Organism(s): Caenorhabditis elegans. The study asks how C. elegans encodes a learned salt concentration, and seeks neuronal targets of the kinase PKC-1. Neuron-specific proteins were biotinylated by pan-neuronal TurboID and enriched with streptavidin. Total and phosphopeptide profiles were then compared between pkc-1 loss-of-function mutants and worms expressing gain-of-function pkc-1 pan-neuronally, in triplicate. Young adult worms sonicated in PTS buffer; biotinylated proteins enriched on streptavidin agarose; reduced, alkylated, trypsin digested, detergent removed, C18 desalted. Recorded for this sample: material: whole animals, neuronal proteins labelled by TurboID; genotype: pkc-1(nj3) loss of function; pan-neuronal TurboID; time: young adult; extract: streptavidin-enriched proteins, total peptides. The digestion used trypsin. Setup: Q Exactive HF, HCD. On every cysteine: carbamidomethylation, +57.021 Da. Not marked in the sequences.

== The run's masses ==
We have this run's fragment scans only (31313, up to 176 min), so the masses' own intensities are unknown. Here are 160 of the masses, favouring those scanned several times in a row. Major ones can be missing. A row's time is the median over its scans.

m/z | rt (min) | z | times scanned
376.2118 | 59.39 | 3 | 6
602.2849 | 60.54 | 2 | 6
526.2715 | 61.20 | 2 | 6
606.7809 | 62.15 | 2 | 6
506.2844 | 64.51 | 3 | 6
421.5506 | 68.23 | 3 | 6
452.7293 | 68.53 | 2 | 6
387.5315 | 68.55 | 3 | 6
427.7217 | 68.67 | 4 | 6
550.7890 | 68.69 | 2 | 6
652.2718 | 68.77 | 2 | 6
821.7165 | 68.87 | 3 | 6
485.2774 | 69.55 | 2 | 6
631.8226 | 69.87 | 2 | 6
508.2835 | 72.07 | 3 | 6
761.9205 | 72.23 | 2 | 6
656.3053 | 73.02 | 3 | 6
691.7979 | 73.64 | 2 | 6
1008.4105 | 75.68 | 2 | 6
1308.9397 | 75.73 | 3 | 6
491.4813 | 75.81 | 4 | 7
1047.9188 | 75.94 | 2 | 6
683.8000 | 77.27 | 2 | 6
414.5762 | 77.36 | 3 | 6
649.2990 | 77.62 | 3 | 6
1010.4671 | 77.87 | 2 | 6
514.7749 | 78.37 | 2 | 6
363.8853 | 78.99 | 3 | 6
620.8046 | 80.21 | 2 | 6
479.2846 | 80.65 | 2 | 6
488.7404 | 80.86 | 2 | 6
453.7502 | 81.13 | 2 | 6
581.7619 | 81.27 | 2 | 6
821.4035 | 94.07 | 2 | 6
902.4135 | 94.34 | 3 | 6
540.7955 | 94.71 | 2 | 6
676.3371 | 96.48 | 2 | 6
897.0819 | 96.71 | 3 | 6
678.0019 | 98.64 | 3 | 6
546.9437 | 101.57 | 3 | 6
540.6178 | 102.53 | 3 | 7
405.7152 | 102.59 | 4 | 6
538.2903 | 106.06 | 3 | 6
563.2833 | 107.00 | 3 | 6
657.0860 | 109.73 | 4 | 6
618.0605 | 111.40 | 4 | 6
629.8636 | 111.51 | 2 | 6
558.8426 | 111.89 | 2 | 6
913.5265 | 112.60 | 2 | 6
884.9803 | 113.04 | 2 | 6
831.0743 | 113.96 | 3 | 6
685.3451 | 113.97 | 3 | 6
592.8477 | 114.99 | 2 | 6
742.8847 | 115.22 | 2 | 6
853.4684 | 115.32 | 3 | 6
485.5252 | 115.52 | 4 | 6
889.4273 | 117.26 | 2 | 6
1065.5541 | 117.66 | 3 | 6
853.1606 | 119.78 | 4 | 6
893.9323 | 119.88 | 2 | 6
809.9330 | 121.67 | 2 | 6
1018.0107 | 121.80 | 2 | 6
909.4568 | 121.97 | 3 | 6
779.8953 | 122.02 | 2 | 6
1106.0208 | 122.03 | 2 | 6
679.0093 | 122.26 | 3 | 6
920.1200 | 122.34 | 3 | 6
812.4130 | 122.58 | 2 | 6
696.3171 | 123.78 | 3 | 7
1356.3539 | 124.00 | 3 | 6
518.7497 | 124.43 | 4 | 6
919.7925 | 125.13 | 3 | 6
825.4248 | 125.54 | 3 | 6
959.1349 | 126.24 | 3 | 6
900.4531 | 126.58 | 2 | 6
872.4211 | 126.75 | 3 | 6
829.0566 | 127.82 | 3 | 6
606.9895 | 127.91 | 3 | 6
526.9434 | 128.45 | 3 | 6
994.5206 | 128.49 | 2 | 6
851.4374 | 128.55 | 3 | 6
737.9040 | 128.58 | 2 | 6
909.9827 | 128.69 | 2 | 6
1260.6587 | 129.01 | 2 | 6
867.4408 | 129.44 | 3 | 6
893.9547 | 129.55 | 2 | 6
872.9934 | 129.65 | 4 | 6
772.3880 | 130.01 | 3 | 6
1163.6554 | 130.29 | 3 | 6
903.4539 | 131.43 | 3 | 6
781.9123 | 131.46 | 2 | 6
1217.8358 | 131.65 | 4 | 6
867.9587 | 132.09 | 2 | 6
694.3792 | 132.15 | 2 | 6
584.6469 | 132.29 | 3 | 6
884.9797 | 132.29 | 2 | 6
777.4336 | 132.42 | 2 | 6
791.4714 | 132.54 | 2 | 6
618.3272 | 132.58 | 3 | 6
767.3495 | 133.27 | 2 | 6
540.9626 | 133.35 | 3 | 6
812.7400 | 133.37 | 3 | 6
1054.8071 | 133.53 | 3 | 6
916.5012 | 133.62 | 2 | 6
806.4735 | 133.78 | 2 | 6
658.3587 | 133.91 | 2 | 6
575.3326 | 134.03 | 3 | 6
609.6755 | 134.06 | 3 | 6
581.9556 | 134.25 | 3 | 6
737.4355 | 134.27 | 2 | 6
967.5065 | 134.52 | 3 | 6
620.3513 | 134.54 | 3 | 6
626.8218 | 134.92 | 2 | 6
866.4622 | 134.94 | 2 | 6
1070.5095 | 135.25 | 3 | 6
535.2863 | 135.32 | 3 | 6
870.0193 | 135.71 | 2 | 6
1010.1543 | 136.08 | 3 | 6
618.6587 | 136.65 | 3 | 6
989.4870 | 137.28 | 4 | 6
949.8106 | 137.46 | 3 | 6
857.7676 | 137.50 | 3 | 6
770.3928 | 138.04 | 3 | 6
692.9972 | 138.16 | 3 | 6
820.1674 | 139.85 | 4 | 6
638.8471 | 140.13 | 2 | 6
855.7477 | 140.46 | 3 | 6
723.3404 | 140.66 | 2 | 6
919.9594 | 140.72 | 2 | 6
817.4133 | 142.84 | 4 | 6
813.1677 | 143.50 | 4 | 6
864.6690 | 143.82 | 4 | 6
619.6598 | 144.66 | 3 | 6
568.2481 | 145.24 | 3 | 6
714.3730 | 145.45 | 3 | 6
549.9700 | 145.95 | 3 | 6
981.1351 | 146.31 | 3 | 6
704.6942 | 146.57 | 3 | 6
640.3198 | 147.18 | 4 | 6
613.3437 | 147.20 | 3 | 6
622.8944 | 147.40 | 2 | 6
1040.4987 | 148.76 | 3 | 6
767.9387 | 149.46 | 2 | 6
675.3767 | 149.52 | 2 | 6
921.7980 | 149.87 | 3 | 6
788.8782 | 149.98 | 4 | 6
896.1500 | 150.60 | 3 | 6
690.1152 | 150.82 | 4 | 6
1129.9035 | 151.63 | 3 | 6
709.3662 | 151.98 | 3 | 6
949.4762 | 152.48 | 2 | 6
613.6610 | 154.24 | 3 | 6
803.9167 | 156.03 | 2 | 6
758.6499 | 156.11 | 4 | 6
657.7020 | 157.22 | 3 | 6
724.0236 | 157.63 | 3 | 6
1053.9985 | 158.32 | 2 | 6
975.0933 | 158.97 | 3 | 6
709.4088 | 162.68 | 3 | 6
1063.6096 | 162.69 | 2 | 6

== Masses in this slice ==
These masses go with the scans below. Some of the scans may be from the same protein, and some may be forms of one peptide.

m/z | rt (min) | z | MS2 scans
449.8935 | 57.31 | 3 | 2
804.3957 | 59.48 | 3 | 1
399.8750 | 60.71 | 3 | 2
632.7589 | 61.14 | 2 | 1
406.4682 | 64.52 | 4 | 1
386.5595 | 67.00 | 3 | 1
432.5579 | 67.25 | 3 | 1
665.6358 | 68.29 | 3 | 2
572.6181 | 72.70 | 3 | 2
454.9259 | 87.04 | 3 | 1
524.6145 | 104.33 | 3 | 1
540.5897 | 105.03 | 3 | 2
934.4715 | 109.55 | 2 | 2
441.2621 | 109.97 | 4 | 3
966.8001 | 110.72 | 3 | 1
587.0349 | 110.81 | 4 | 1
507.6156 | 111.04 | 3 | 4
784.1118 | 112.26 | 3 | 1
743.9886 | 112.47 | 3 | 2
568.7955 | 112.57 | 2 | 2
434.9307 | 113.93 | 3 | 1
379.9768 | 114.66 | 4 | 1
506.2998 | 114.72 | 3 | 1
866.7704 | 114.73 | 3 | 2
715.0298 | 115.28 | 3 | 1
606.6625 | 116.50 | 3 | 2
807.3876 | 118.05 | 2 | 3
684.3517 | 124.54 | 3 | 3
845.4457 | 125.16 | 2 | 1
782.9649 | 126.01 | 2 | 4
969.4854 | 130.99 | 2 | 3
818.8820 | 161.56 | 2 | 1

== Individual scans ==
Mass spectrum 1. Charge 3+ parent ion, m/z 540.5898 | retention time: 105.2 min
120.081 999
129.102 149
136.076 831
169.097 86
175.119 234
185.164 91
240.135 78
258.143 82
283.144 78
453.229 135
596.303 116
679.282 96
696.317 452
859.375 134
Peak identities: [(175.119, "y1 +R"), (453.229, "y3 +FM"), (696.317, "y5 +NE"), (859.375, "y6 +Y"), (258.143, "b2 +EK"), (679.282, "y5-NH3"), (240.135, "b2-H2O"), (596.303, "b6-H2O"), (120.081, "imm(F)"), (136.076, "imm(Y)")]
Leading candidate: EKTPSAFYNEFMR
Certainty: high
Runners-up: n/a
Source protein: Putative ATP synthase subunit f, mitochondrial (R53.4, Q22021)

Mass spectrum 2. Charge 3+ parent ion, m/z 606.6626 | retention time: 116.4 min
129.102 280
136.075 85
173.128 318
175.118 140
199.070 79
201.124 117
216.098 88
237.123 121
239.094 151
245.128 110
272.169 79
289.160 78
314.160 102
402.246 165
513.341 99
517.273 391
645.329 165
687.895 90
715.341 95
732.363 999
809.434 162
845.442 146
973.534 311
Peak identities: [(175.118, "y1 +R"), (289.160, "y2 +N"), (402.246, "y3 +I"), (517.273, "y4 +D"), (645.329, "y5 +Q"), (732.363, "y6 +S"), (845.442, "y7 +L"), (513.341, "b5"), (973.534, "b9"), (314.160, "y5-H2O++"), (715.341, "y6-NH3"), (173.128, "LS-CO internal"), (201.124, "LS internal"), (216.098, "SQ internal"), (245.128, "PF internal")]
Leading candidate: KLGLTPFSELSQDINR
Certainty: very high
Runners-up: n/a
Source protein: Uncharacterized protein F13E6.1 (F13E6.1, P55326)

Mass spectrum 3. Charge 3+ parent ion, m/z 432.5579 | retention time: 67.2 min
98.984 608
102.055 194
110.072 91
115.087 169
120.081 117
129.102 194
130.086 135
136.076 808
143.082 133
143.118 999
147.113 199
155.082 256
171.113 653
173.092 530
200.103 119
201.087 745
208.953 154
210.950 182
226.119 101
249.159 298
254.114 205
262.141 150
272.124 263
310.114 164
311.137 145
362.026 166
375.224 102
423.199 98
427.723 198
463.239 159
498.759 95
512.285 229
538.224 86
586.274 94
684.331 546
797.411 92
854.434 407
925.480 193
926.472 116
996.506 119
Peak identities: [(147.113, "y1 +K"), (262.141, "y2 +D"), (375.224, "y3 +I"), (512.285, "y4 +H"), (684.331, "y6 +GD"), (797.411, "y7 +L"), (854.434, "y8 +G"), (427.723, "y8++"), (925.480, "y9 +A"), (463.239, "y9++"), (996.506, "y10 +A"), (498.759, "y10++"), (171.113, "b2 +VA"), (129.102, "y1-H2O"), (130.086, "y1-NH3"), (143.118, "a2"), (115.087, "AA-CO internal"), (143.082, "AA internal"), (173.092, "AE-CO internal"), (200.103, "AAG internal"), (201.087, "AE internal"), (254.114, "AEA-H2O internal"), (272.124, "AEA internal"), (310.114, "GDH internal"), (423.199, "LGDH internal"), (102.055, "imm(E)"), (110.072, "imm(H)")]
Leading candidate: VAEAAGLGDHIDK
Certainty: very high
Runners-up: n/a
Source protein: Nascent polypeptide-associated complex subunit alpha (icd-2, Q86S66)

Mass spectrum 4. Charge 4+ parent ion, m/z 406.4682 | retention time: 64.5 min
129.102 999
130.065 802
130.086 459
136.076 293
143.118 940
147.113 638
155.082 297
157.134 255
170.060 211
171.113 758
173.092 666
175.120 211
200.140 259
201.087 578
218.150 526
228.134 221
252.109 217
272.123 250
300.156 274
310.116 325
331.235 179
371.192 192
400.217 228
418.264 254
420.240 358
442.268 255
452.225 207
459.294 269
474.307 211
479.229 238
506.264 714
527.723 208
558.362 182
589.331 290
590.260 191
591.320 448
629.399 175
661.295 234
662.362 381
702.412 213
Compared with scan 3, the neutral mass is about 327.19 Da heavier. Recurring here: that scan's b2 and y1. Moved by the same mass, divided by the ion's charge: that scan's y2 to 589.331 (y5 here), y3 to 702.412 (y6 here), y8++ to 591.320 (y11++ here), y10++ to 662.362 (y13++ here).
Peak identities: [(147.113, "y1 +K"), (218.150, "y2 +A"), (474.307, "y4 +KQ"), (589.331, "y5 +D"), (702.412, "y6 +I"), (420.240, "y7++ +H"), (506.264, "y9++ +GD"), (591.320, "y11++ +GL"), (662.362, "y13++ +AA"), (171.113, "b2 +VA"), (300.156, "b3 +E"), (371.192, "b4 +A"), (129.102, "y1-H2O"), (130.086, "y1-NH3"), (200.140, "y2-H2O"), (452.225, "b10-H2O++"), (143.118, "a2"), (173.092, "AE-CO internal"), (201.087, "AE internal"), (228.134, "GLG internal"), (272.123, "AEA internal"), (310.116, "GDH internal")]
Leading candidate: VAEAAGLGDHIDKQAK
Certainty: very high
Runners-up: n/a
Source protein: Nascent polypeptide-associated complex subunit alpha (icd-2, Q86S66)
Apparently also in the isolation window: KM[Oxidation]GEQAVQLAK, charge 3, m/z 406.89; its peaks: y3 331.235, y4 459.294, y5 558.362, b5 590.260, y6 629.399, b6 661.295

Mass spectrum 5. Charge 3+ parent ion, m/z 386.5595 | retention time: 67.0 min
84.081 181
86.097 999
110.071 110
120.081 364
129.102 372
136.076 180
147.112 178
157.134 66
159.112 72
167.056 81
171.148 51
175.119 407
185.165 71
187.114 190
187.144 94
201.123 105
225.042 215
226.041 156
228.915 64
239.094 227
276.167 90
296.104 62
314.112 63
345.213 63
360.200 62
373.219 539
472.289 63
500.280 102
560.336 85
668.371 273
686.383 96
Peak identities: [(175.119, "y1 +R"), (276.167, "y2 +T"), (373.219, "y3 +P"), (187.114, "y3++"), (472.289, "y4 +V"), (500.280, "b4"), (686.383, "b6 +VS"), (668.371, "b6-H2O"), (86.097, "imm(L/I)")]
Leading candidate: IRTEVSVPTR
Certainty: very high
Runners-up: n/a
Source protein: K Homology domain-containing protein (imph-1, K8FE02)

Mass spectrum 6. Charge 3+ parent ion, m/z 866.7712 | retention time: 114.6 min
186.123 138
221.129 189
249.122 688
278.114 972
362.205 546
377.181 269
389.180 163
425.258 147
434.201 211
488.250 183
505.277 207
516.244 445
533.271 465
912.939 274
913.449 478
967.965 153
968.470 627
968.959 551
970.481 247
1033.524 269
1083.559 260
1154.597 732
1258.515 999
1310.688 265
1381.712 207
Peak identities: [(970.481, "y8"), (1083.559, "y9 +L"), (1154.597, "y10 +A"), (1310.688, "y12 +GV"), (1381.712, "y13 +A"), (912.939, "y17++"), (1033.524, "y19++ +IQ"), (434.201, "b4"), (533.271, "b5 +V"), (967.965, "y18-H2O++"), (968.470, "y18-NH3++"), (516.244, "b5-NH3"), (505.277, "a5"), (278.114, "YN internal"), (377.181, "VYN internal"), (913.449, "y17++ isotope")]
Leading candidate: GVYNVIQGEQEAGVALCEHNLVAK
Certainty: high
Runners-up: n/a
Source protein: Aldehyde dehydrogenase domain-containing protein (alh-12, Q7Z1Q3)

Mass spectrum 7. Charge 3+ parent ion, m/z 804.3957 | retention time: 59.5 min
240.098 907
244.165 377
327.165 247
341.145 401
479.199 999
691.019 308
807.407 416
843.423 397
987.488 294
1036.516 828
Peak identities: [(244.165, "y2 +PK"), (807.407, "y14++"), (987.488, "y18++"), (691.019, "y19+++ +P"), (240.098, "b2 +[Gln->pyro-Glu]-QQ"), (341.145, "b3 +T"), (327.165, "QTP internal")]
Leading candidate: [Gln->pyro-Glu]-QQTPSTTAPAKQEENKQSETPK
Certainty: low
Runners-up: n/a
Source protein: Nuclear Pore complex Protein (npp-9, Q86G90), if the peptide is right

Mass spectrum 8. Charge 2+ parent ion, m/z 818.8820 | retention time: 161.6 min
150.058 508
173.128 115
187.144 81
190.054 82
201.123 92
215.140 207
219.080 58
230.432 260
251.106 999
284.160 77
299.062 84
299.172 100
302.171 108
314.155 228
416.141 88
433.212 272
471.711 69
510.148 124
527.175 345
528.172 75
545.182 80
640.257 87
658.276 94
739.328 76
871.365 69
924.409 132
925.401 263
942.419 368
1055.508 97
Peak identities: [(150.058, "y1 +M"), (251.106, "y2 +T"), (545.182, "b5"), (658.276, "b6 +I"), (871.365, "b8 +VN"), (942.419, "b9 +A"), (1055.508, "b10 +I"), (433.212, "y4-H2O"), (527.175, "b5-H2O"), (640.257, "b6-H2O"), (739.328, "b7-H2O"), (924.409, "b9-H2O"), (925.401, "b9-NH3"), (173.128, "SL-CO internal"), (187.144, "LT-CO internal"), (201.123, "SL internal"), (215.140, "LT internal"), (219.080, "MS internal"), (284.160, "SLT-H2O internal"), (299.172, "NAI internal"), (302.171, "SLT internal"), (416.141, "ADND internal")]
Leading candidate: EADNDIVNAIMSLTM
Certainty: very high
Runners-up: n/a
Source protein: Nascent polypeptide-associated complex subunit alpha (icd-2, Q86S66)

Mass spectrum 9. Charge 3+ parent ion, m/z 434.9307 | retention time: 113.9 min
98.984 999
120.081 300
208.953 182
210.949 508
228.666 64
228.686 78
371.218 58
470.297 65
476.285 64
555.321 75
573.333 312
Peak identities: [(476.285, "y4"), (573.333, "y5 +P"), (470.297, "b4"), (555.321, "y5-H2O"), (120.081, "imm(F)")]
Leading candidate: KLDIFLPTSIR
Certainty: high
Runners-up: n/a
Source protein: Uncharacterized protein F52C9.3 (F52C9.3, Q10123)

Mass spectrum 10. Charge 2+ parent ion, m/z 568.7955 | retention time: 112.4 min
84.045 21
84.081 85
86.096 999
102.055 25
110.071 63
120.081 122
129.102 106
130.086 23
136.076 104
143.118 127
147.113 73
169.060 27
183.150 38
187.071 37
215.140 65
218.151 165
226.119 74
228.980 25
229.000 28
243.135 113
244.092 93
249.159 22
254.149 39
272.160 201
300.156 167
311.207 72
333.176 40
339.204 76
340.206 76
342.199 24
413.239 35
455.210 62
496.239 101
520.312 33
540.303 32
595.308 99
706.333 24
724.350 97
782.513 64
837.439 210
Peak identities: [(147.113, "y1 +K"), (218.151, "y2 +A"), (333.176, "y3 +D"), (496.239, "y4 +Y"), (595.308, "y5 +V"), (724.350, "y6 +E"), (837.439, "y7 +L"), (187.071, "b2 +[Acetyl]-SG"), (300.156, "b3 +I"), (413.239, "b4 +L"), (129.102, "y1-H2O"), (130.086, "y1-NH3"), (706.333, "y6-H2O"), (169.060, "b2-H2O"), (102.055, "a1"), (272.160, "a3"), (215.140, "LE-CO internal"), (243.135, "LE internal"), (342.199, "LEV internal"), (84.045, "imm(E-H2O)"), (84.081, "imm(K-NH3)"), (86.096, "imm(L/I)"), (136.076, "imm(Y)")]
Leading candidate: [Acetyl]-SGILEVYDAK
Certainty: very high
Runners-up: n/a
Source protein: Probable very-long-chain enoyl-CoA reductase art-1 (art-1, Q9N5Y2)

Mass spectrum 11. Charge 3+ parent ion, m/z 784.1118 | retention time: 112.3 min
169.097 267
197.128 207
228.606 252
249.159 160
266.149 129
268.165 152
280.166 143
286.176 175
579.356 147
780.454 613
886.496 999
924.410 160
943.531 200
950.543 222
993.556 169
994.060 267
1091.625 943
Peak identities: [(950.543, "y9"), (780.454, "y15++"), (886.496, "y17++ +PD"), (993.556, "y19++ +TL"), (1091.625, "y21++ +PV"), (169.097, "b2 +AP"), (266.149, "b3 +P"), (579.356, "b6 +VTL"), (197.128, "PV internal"), (268.165, "PAV internal"), (994.060, "y19++ isotope")]
Leading candidate: APPVTLPDTPNIALPAVPASRPR
Certainty: high
Runners-up: n/a
Source protein: Charged multivesicular body protein 4b (vps-32.1, Q18886)

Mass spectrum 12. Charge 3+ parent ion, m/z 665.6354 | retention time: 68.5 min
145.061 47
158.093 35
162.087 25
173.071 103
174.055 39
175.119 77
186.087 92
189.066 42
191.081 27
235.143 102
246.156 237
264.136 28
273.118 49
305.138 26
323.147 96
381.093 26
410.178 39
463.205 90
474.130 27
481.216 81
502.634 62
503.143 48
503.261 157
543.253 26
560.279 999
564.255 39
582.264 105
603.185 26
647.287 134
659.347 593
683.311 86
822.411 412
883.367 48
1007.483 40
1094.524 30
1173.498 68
Peak identities: -
Leading candidate: not identified

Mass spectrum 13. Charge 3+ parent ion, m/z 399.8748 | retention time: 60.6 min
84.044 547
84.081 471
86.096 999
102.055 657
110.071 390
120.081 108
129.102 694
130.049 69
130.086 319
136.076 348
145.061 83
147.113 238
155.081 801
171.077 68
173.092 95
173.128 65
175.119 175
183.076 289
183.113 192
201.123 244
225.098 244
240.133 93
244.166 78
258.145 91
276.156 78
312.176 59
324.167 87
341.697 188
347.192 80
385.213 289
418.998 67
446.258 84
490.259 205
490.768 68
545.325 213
Peak identities: [(147.113, "y1 +K"), (276.156, "y2 +E"), (347.192, "y3 +A"), (446.258, "y4 +V"), (545.325, "y5 +V"), (341.697, "y6++ +H"), (385.213, "y7++ +S"), (129.102, "y1-H2O"), (130.086, "y1-NH3"), (258.145, "y2-H2O"), (490.259, "y9-H2O++"), (183.076, "b2-H2O"), (102.055, "a1"), (173.092, "a2"), (324.167, "VSH internal"), (84.044, "imm(E-H2O)"), (84.081, "imm(K-NH3)"), (110.071, "imm(H)")]
Leading candidate: EAEVSHVVAEK
Certainty: very high
Runners-up: n/a
Source protein: Major facilitator superfamily associated domain-containing protein (mfsd-6, Q95Y88)

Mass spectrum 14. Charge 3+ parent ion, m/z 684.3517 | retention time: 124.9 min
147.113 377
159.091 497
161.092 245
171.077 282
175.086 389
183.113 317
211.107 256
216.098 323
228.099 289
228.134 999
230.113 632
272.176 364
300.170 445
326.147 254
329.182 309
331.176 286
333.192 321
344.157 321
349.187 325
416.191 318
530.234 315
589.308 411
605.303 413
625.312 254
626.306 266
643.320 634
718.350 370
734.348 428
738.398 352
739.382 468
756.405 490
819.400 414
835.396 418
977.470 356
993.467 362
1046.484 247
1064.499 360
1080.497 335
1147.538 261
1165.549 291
Peak identities: -
Leading candidate: no peptide assigned

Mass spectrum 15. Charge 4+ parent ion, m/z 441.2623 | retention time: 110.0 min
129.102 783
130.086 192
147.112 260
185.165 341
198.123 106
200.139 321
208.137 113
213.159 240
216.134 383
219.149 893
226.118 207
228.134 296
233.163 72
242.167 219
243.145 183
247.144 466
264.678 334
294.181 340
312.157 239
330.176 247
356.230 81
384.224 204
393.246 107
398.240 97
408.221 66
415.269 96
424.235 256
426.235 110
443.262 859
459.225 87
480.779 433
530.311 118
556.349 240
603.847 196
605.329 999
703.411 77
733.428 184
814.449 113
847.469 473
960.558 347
Peak identities: [(147.112, "y1 +K"), (294.181, "y2 +F"), (393.246, "y3 +V"), (605.329, "y5 +PD"), (733.428, "y6 +K"), (847.469, "y7 +N"), (424.235, "y7++"), (960.558, "y8 +I"), (480.779, "y8++"), (530.311, "y9++ +V"), (603.847, "y10++ +F"), (216.134, "b2 +SK"), (330.176, "b3 +N"), (443.262, "b4 +I"), (556.349, "b5 +L"), (703.411, "b6 +F"), (129.102, "y1-H2O"), (130.086, "y1-NH3"), (198.123, "b2-H2O"), (426.235, "b4-NH3"), (415.269, "a4"), (185.165, "VI-CO internal"), (200.139, "NI-CO internal"), (213.159, "VI internal"), (219.149, "FV-CO internal"), (228.134, "NI internal"), (243.145, "KN internal"), (247.144, "FV internal"), (312.157, "PDV internal"), (356.230, "KNI internal"), (459.225, "PDVF internal")]
Leading candidate: SKNILFVINKPDVFK
Certainty: very high
Runners-up: n/a
Source protein: Nascent polypeptide-associated complex subunit alpha (icd-2, Q86S66)

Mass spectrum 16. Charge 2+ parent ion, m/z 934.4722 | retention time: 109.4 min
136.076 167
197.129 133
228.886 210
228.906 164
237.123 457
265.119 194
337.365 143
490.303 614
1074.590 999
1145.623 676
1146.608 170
Peak identities: [(490.303, "y4"), (1074.590, "y10"), (1145.623, "y11 +A"), (265.119, "b2 +TY"), (237.123, "a2"), (197.129, "PV internal"), (136.076, "imm(Y)")]
Leading candidate: TYTDEIAPIDSATPVFK
Certainty: high
Runners-up: n/a
Source protein: NADH dehydrogenase [ubiquinone] iron-sulfur protein 3, mitochondrial (nuo-2, Q86NC2)

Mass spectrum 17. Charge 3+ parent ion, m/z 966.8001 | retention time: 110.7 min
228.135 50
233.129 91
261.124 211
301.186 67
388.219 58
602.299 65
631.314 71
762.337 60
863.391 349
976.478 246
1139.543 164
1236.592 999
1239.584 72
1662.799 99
Peak identities: [(301.186, "y3 +GPK"), (388.219, "y4 +S"), (863.391, "y8"), (976.478, "y9 +I"), (1139.543, "y10 +Y"), (1236.592, "y11 +P"), (602.299, "b5"), (1662.799, "b15"), (228.135, "IN internal"), (233.129, "PY-CO internal"), (261.124, "PY internal")]
Leading candidate: AKCELSSTTQTDINLPYITMDQSGPK
Certainty: high
Runners-up: n/a
Source protein: Heat shock protein hsp-6 (hsp-6, P11141)

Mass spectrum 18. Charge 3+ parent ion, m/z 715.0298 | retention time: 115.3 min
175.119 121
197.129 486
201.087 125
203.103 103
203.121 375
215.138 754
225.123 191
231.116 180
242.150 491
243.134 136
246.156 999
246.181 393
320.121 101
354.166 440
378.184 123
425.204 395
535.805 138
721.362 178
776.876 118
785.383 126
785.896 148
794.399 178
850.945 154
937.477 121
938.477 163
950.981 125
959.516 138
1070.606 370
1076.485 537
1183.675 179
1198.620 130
Peak identities: [(175.119, "y1 +R"), (246.156, "y2 +A"), (959.516, "y8"), (794.399, "y13++"), (850.945, "y14++ +L"), (950.981, "y16++ +EA"), (243.134, "b2 +EL"), (721.362, "y12-NH3++"), (225.123, "b2-H2O"), (354.166, "b3-H2O"), (425.204, "b4-H2O"), (215.138, "a2"), (201.087, "EA internal")]
Leading candidate: ELEALEQEELDKELLDAR
Certainty: high
Runners-up: n/a
Source protein: Charged multivesicular body protein 4b (vps-32.1, Q18886)

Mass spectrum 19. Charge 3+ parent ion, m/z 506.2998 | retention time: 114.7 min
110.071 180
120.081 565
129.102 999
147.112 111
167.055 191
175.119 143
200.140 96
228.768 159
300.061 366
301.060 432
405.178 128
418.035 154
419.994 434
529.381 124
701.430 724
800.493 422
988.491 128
Peak identities: [(175.119, "y1 +R"), (529.381, "y4 +LIK"), (701.430, "y6 +GD"), (800.493, "y7 +V"), (200.140, "b2 +AK"), (405.178, "FEQ internal"), (120.081, "imm(F)")]
Leading candidate: AKFEQIVGDLIKR
Certainty: high
Runners-up: n/a
Source protein: Heat shock protein hsp-6 (hsp-6, P11141)

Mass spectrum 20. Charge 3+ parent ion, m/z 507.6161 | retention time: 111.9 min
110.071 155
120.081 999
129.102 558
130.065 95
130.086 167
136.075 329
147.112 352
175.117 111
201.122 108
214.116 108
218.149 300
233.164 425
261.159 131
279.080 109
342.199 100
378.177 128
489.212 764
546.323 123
Peak identities: -
Leading candidate: no peptide assigned

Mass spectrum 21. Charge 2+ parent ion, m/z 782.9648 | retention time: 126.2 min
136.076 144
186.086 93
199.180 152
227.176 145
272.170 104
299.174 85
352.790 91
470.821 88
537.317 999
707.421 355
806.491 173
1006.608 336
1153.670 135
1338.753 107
Peak identities: [(272.170, "y2 +PR"), (537.317, "y5 +PPA"), (707.421, "y7 +GI"), (806.491, "y8 +V"), (1006.608, "y10 +SL"), (1153.670, "y11 +F"), (1338.753, "y13 +GQ"), (227.176, "b2 +LL"), (199.180, "a2"), (186.086, "GQ internal"), (299.174, "LGQ internal")]
Leading candidate: LLGQFSLVGIPPAPR
Certainty: very high
Runners-up: n/a
Source protein: Heat shock protein hsp-6 (hsp-6, P11141)

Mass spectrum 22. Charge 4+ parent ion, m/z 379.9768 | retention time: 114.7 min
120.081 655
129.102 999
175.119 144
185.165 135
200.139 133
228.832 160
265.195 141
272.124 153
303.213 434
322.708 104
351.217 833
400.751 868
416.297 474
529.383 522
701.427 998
The same neutral mass as scan 19, at another charge and at about the same time. The peaks in common include that scan's b2, y1, y4 and y6.
Peak identities: [(175.119, "y1 +R"), (303.213, "y2 +K"), (416.297, "y3 +I"), (529.383, "y4 +L"), (265.195, "y4++"), (322.708, "y5++ +D"), (701.427, "y6 +G"), (351.217, "y6++"), (400.751, "y7++ +V"), (200.139, "b2 +AK"), (272.124, "VGD internal"), (120.081, "imm(F)")]
Leading candidate: AKFEQIVGDLIKR
Certainty: very high
Runners-up: n/a
Source protein: Heat shock protein hsp-6 (hsp-6, P11141)

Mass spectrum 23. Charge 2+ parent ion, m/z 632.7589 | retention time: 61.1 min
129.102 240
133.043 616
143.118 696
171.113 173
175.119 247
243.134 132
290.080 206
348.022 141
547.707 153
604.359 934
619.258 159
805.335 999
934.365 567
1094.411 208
Peak identities: [(175.119, "y1 +R"), (619.258, "y5"), (805.335, "y7 +GE"), (934.365, "y8 +E"), (1094.411, "y9 +C"), (547.707, "y9++"), (171.113, "b2 +GI"), (143.118, "a2"), (290.080, "CE internal"), (133.043, "imm(C(cam))")]
Leading candidate: GICEGEEDAER
Certainty: very high
Runners-up: n/a
Source protein: Laminin subunit beta-1 (lam-1, O44565)

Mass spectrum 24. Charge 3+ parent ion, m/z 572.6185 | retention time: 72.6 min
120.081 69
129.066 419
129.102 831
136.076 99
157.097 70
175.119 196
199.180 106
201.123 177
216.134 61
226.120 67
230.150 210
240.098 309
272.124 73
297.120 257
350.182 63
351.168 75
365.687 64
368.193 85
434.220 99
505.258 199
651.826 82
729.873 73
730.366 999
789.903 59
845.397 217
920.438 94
Peak identities: [(175.119, "y1 +R"), (434.220, "y3 +MQ"), (505.258, "y4 +A"), (730.366, "y6 +PQ"), (365.687, "y6++"), (845.397, "y7 +D"), (651.826, "y11++"), (729.873, "y13++ +GV"), (240.098, "b2-H2O"), (297.120, "b3-H2O"), (129.102, "GV-CO internal"), (157.097, "GV internal"), (226.120, "PQ internal"), (230.150, "TK internal"), (272.124, "GVD internal")]
Leading candidate: EQGVDLTKDPQAMQR
Certainty: very high
Runners-up: n/a
Source protein: Heat shock protein hsp-6 (hsp-6, P11141)

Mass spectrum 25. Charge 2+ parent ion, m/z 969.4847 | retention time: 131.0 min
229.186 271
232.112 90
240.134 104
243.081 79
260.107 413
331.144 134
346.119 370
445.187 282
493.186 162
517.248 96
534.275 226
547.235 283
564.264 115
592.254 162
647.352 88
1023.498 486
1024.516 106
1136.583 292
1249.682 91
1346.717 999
Peak identities: [(534.275, "y4"), (647.352, "y5 +I"), (1023.498, "y9"), (1136.583, "y10 +L"), (1346.717, "y12 +PI"), (260.107, "b2 +VC"), (331.144, "b3 +A"), (445.187, "b4 +N"), (592.254, "b5 +F"), (517.248, "y4-NH3"), (232.112, "a2"), (564.264, "a5"), (346.119, "CAN internal"), (493.186, "CANF internal")]
Leading candidate: VCANFPILGSMTIQQMK
Certainty: very high
Runners-up: n/a
Source protein: Nuclear Pore complex Protein (npp-9, Q86G90)

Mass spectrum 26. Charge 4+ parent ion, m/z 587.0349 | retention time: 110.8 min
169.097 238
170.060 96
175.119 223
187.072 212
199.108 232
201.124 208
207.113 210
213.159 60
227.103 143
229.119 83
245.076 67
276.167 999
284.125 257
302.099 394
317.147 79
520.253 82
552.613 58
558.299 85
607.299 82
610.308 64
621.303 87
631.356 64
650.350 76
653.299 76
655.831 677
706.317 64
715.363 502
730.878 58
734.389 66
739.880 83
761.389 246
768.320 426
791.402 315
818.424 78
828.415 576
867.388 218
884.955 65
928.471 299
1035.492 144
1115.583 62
Peak identities: [(175.119, "y1 +R"), (621.303, "y5"), (734.389, "y6 +L"), (791.402, "y7 +G"), (928.471, "y8 +H"), (607.299, "y11++ +GEV"), (655.831, "y12++ +P"), (739.880, "y14++ +PA"), (276.167, "b2 +FK"), (653.299, "b5 +FDD"), (768.320, "b6 +D"), (867.388, "b7 +V"), (1035.492, "b9 +PA"), (730.878, "y14-H2O++"), (520.253, "b4-H2O"), (169.097, "PA internal"), (187.072, "GE internal"), (201.124, "EV-CO internal"), (213.159, "LV internal"), (229.119, "EV internal"), (284.125, "PGE internal")]
Leading candidate: FKFDDDVPAPGEVHGLVMDTR
Certainty: very high
Runners-up: n/a
Source protein: Major facilitator superfamily associated domain-containing protein (mfsd-6, Q95Y88)

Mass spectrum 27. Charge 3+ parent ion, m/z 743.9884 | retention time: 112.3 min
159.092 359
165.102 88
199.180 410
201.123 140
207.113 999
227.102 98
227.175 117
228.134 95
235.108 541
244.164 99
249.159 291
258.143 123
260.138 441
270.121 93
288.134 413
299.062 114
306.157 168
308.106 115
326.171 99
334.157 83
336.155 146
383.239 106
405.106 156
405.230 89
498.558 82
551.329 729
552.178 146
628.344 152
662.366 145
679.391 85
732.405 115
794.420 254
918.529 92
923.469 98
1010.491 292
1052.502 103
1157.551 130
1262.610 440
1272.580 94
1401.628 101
Peak identities: [(383.239, "y3 +HVK"), (551.329, "y5 +PA"), (679.391, "y6 +Q"), (794.420, "y7 +D"), (923.469, "y8 +E"), (1010.491, "y9 +S"), (1157.551, "y10 +F"), (1272.580, "y11 +D"), (1401.628, "y12 +E"), (235.108, "b2 +AY"), (336.155, "b3 +T"), (662.366, "y6-NH3"), (207.113, "a2"), (260.138, "TW-CO internal"), (270.121, "TW-H2O internal"), (288.134, "TW internal"), (306.157, "PAH internal"), (308.106, "FC internal"), (334.157, "WF internal"), (405.106, "CED internal"), (552.178, "FCED internal"), (159.092, "imm(W)")]
Leading candidate: AYTWFCEDFSEDQPAHVK
Certainty: very high
Runners-up: n/a
Source protein: Nuclear Pore complex Protein (npp-9, Q86G90)

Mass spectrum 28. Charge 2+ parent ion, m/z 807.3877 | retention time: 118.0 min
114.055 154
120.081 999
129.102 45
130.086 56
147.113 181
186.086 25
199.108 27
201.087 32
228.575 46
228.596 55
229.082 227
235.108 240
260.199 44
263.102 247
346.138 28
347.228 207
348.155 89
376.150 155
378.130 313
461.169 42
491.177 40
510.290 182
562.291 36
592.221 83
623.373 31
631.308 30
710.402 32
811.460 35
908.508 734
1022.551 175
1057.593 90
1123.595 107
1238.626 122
Peak identities: [(147.113, "y1 +K"), (260.199, "y2 +I"), (347.228, "y3 +S"), (510.290, "y4 +Y"), (623.373, "y5 +L"), (710.402, "y6 +S"), (811.460, "y7 +T"), (908.508, "y8 +P"), (1022.551, "y9 +N"), (1123.595, "y10 +T"), (1238.626, "y11 +D"), (114.055, "b1 +[Acetyl]-A"), (229.082, "b2 +D"), (376.150, "b3 +F"), (491.177, "b4 +D"), (592.221, "b5 +T"), (129.102, "y1-H2O"), (130.086, "y1-NH3"), (201.087, "a2"), (348.155, "a3"), (199.108, "PT internal"), (235.108, "DF-CO internal"), (263.102, "DF internal"), (378.130, "DFD internal"), (562.291, "PTSLY internal"), (120.081, "imm(F)")]
Leading candidate: [Acetyl]-ADFDTNPTSLYSIK
Certainty: very high
Runners-up: n/a
Source protein: Probable coatomer subunit zeta (copz-1, O17901)

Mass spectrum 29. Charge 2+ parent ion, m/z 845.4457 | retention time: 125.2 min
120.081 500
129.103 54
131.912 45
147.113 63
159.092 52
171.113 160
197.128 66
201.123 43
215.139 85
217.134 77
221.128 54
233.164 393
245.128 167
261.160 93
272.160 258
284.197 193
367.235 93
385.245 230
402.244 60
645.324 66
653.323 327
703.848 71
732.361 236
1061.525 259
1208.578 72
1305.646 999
Against scan 2, this peptide measures about 128.09 Da lighter. Recurring here: that scan's y3, y5 and y6. Moved by the same mass: that scan's b5 to 385.245 (b4 here).
Peak identities: [(402.244, "y3 +INR"), (645.324, "y5 +QD"), (732.361, "y6 +S"), (1061.525, "y9 +SEL"), (1208.578, "y10 +F"), (1305.646, "y11 +P"), (653.323, "y11++"), (703.848, "y12++ +T"), (171.113, "b2 +LG"), (284.197, "b3 +L"), (385.245, "b4 +T"), (367.235, "b4-H2O"), (197.128, "LT-H2O internal"), (201.123, "LS internal"), (215.139, "LT internal"), (217.134, "PF-CO internal"), (245.128, "PF internal"), (272.160, "GLT internal"), (120.081, "imm(F)")]
Leading candidate: LGLTPFSELSQDINR
Certainty: very high
Runners-up: n/a
Source protein: Uncharacterized protein F13E6.1 (F13E6.1, P55326)

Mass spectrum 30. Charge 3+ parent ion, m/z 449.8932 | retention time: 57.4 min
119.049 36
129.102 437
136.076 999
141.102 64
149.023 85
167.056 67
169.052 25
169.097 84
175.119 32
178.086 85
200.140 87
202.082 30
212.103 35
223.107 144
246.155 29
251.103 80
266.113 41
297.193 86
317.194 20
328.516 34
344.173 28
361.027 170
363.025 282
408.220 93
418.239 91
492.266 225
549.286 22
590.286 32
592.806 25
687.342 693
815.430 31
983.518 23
Peak identities: [(175.119, "y1 +R"), (246.155, "y2 +A"), (317.194, "y3 +A"), (418.239, "y4 +T"), (590.286, "y6 +GD"), (687.342, "y7 +P"), (344.173, "y7++"), (815.430, "y8 +K"), (408.220, "y8++"), (983.518, "y10 +PA"), (492.266, "y10++"), (549.286, "y11++ +N"), (592.806, "y12++ +S"), (251.103, "b2 +YS"), (223.107, "a2"), (141.102, "PA-CO internal"), (169.097, "PA internal"), (200.140, "AK internal"), (202.082, "SN internal"), (212.103, "NP internal"), (297.193, "PAK internal"), (136.076, "imm(Y)")]
Leading candidate: YSNPAKPGDTAAR
Certainty: very high
Runners-up: n/a
Source protein: Cytochrome c oxidase subunit 4 (CELE_F36A2.7, P90860)

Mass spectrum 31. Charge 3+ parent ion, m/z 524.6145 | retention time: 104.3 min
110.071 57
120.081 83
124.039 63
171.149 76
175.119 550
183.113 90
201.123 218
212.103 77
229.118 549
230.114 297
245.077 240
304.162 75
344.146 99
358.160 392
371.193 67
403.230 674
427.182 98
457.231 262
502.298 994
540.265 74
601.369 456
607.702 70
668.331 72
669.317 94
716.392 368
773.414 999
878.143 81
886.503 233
Peak identities: [(175.119, "y1 +R"), (304.162, "y2 +E"), (403.230, "y3 +V"), (502.298, "y4 +V"), (601.369, "y5 +V"), (716.392, "y6 +D"), (773.414, "y7 +G"), (886.503, "y8 +I"), (229.118, "b2 +ID"), (358.160, "b3 +E"), (457.231, "b4 +V"), (540.265, "b5-H2O"), (668.331, "b6-H2O"), (669.317, "b6-NH3"), (201.123, "a2"), (212.103, "TQ-H2O internal"), (230.114, "TQ internal"), (245.077, "DE internal"), (344.146, "DEV internal"), (371.193, "GDVV internal")]
Leading candidate: IDEVTQIGDVVVER
Certainty: very high
Runners-up: n/a
Source protein: DUF4440 domain-containing protein (CELE_R102.2, Q21888)

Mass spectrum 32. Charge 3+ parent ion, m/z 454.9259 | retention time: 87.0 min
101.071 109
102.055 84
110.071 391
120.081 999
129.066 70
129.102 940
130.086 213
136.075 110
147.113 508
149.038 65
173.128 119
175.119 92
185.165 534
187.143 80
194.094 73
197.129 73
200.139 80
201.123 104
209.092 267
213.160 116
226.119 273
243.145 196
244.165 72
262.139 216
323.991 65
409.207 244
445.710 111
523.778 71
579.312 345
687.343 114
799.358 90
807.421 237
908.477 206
Peak identities: [(147.113, "y1 +K"), (262.139, "y2 +D"), (409.207, "y3 +F"), (579.312, "y5 +GL"), (807.421, "y7 +EV"), (908.477, "y8 +T"), (213.160, "b2 +VL"), (129.102, "y1-H2O"), (130.086, "y1-NH3"), (185.165, "a2"), (243.145, "NK internal"), (102.055, "imm(E)"), (120.081, "imm(F)")]
Leading candidate: VLNKTEVGLFDK
Certainty: very high
Runners-up: n/a
Source protein: Putative ATP synthase subunit f, mitochondrial (R53.4, Q22021)

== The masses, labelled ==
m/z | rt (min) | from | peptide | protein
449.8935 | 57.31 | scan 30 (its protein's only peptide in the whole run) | YSNPAKPGDTAAR | Cytochrome c oxidase subunit 4 (P90860) (rests on one peptide)
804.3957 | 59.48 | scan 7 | [Gln->pyro-Glu]-QQTPSTTAPAKQEENKQSETPK (uncertain) | npp-9, if the peptide is right
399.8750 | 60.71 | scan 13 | EAEVSHVVAEK | mfsd-6
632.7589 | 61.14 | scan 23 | GICEGEEDAER | lam-1
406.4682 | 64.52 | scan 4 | VAEAAGLGDHIDKQAK | icd-2
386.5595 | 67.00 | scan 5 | IRTEVSVPTR | imph-1
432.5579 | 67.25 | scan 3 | VAEAAGLGDHIDK | icd-2
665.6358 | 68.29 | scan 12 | unassigned | -
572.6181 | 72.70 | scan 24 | EQGVDLTKDPQAMQR | hsp-6
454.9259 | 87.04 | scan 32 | VLNKTEVGLFDK | R53.4
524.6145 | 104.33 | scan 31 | IDEVTQIGDVVVER | DUF4440 domain-containing protein (Q21888)
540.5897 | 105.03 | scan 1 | EKTPSAFYNEFMR | R53.4
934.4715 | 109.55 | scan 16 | TYTDEIAPIDSATPVFK | nuo-2
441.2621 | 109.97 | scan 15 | SKNILFVINKPDVFK | icd-2
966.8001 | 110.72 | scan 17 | AKCELSSTTQTDINLPYITMDQSGPK | hsp-6
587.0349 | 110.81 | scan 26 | FKFDDDVPAPGEVHGLVMDTR | mfsd-6
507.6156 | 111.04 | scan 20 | unassigned | -
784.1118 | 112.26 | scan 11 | APPVTLPDTPNIALPAVPASRPR | vps-32.1
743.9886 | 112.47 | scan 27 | AYTWFCEDFSEDQPAHVK | npp-9
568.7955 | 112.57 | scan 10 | [Acetyl]-SGILEVYDAK | art-1
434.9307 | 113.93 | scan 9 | KLDIFLPTSIR | F52C9.3
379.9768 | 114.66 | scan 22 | AKFEQIVGDLIKR | hsp-6
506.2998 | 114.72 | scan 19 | AKFEQIVGDLIKR | hsp-6
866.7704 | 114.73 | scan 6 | GVYNVIQGEQEAGVALCEHNLVAK | alh-12
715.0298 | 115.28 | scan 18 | ELEALEQEELDKELLDAR | vps-32.1
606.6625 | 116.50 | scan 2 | KLGLTPFSELSQDINR | F13E6.1
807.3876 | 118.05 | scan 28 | [Acetyl]-ADFDTNPTSLYSIK | copz-1
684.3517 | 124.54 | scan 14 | unassigned | -
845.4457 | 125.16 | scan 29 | LGLTPFSELSQDINR | F13E6.1
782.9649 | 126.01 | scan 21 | LLGQFSLVGIPPAPR | hsp-6
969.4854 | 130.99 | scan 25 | VCANFPILGSMTIQQMK | npp-9
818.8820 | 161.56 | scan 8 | EADNDIVNAIMSLTM | icd-2

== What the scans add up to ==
- Scans 1 and 32: 2 peptides of Putative ATP synthase subunit f, mitochondrial (R53.4, Q22021). These scans cover residues 40-51 and 90-102 of its 153 residues.
- Scans 2 and 29: 2 peptides of Uncharacterized protein F13E6.1 (F13E6.1, P55326). These scans cover residues 95-110 of its 195 residues.
- Scans 3, 4, 8 and 15: 4 peptides of Nascent polypeptide-associated complex subunit alpha (icd-2, Q86S66). These scans cover residues 39-54, 85-99 and 181-195 of its 195 residues.
- Scans 11 and 18: 2 peptides of Charged multivesicular body protein 4b (vps-32.1, Q18886). These scans cover residues 164-204 of its 221 residues.
- Scans 13 and 26: 2 peptides of Major facilitator superfamily associated domain-containing protein (mfsd-6, Q95Y88). These scans cover residues 324-355 of its 630 residues.
- Scans 17, 19, 21, 22 and 24: 4 peptides of Heat shock protein hsp-6 (hsp-6, P11141). These scans cover residues 272-286, 294-319, 328-340 and 478-492 of its 657 residues.
- Scans 25 and 27: 2 peptides of Nuclear Pore complex Protein (npp-9, Q86G90). These scans cover residues 349-365 and 370-387 of its 884 residues. Scan 7 may belong here too.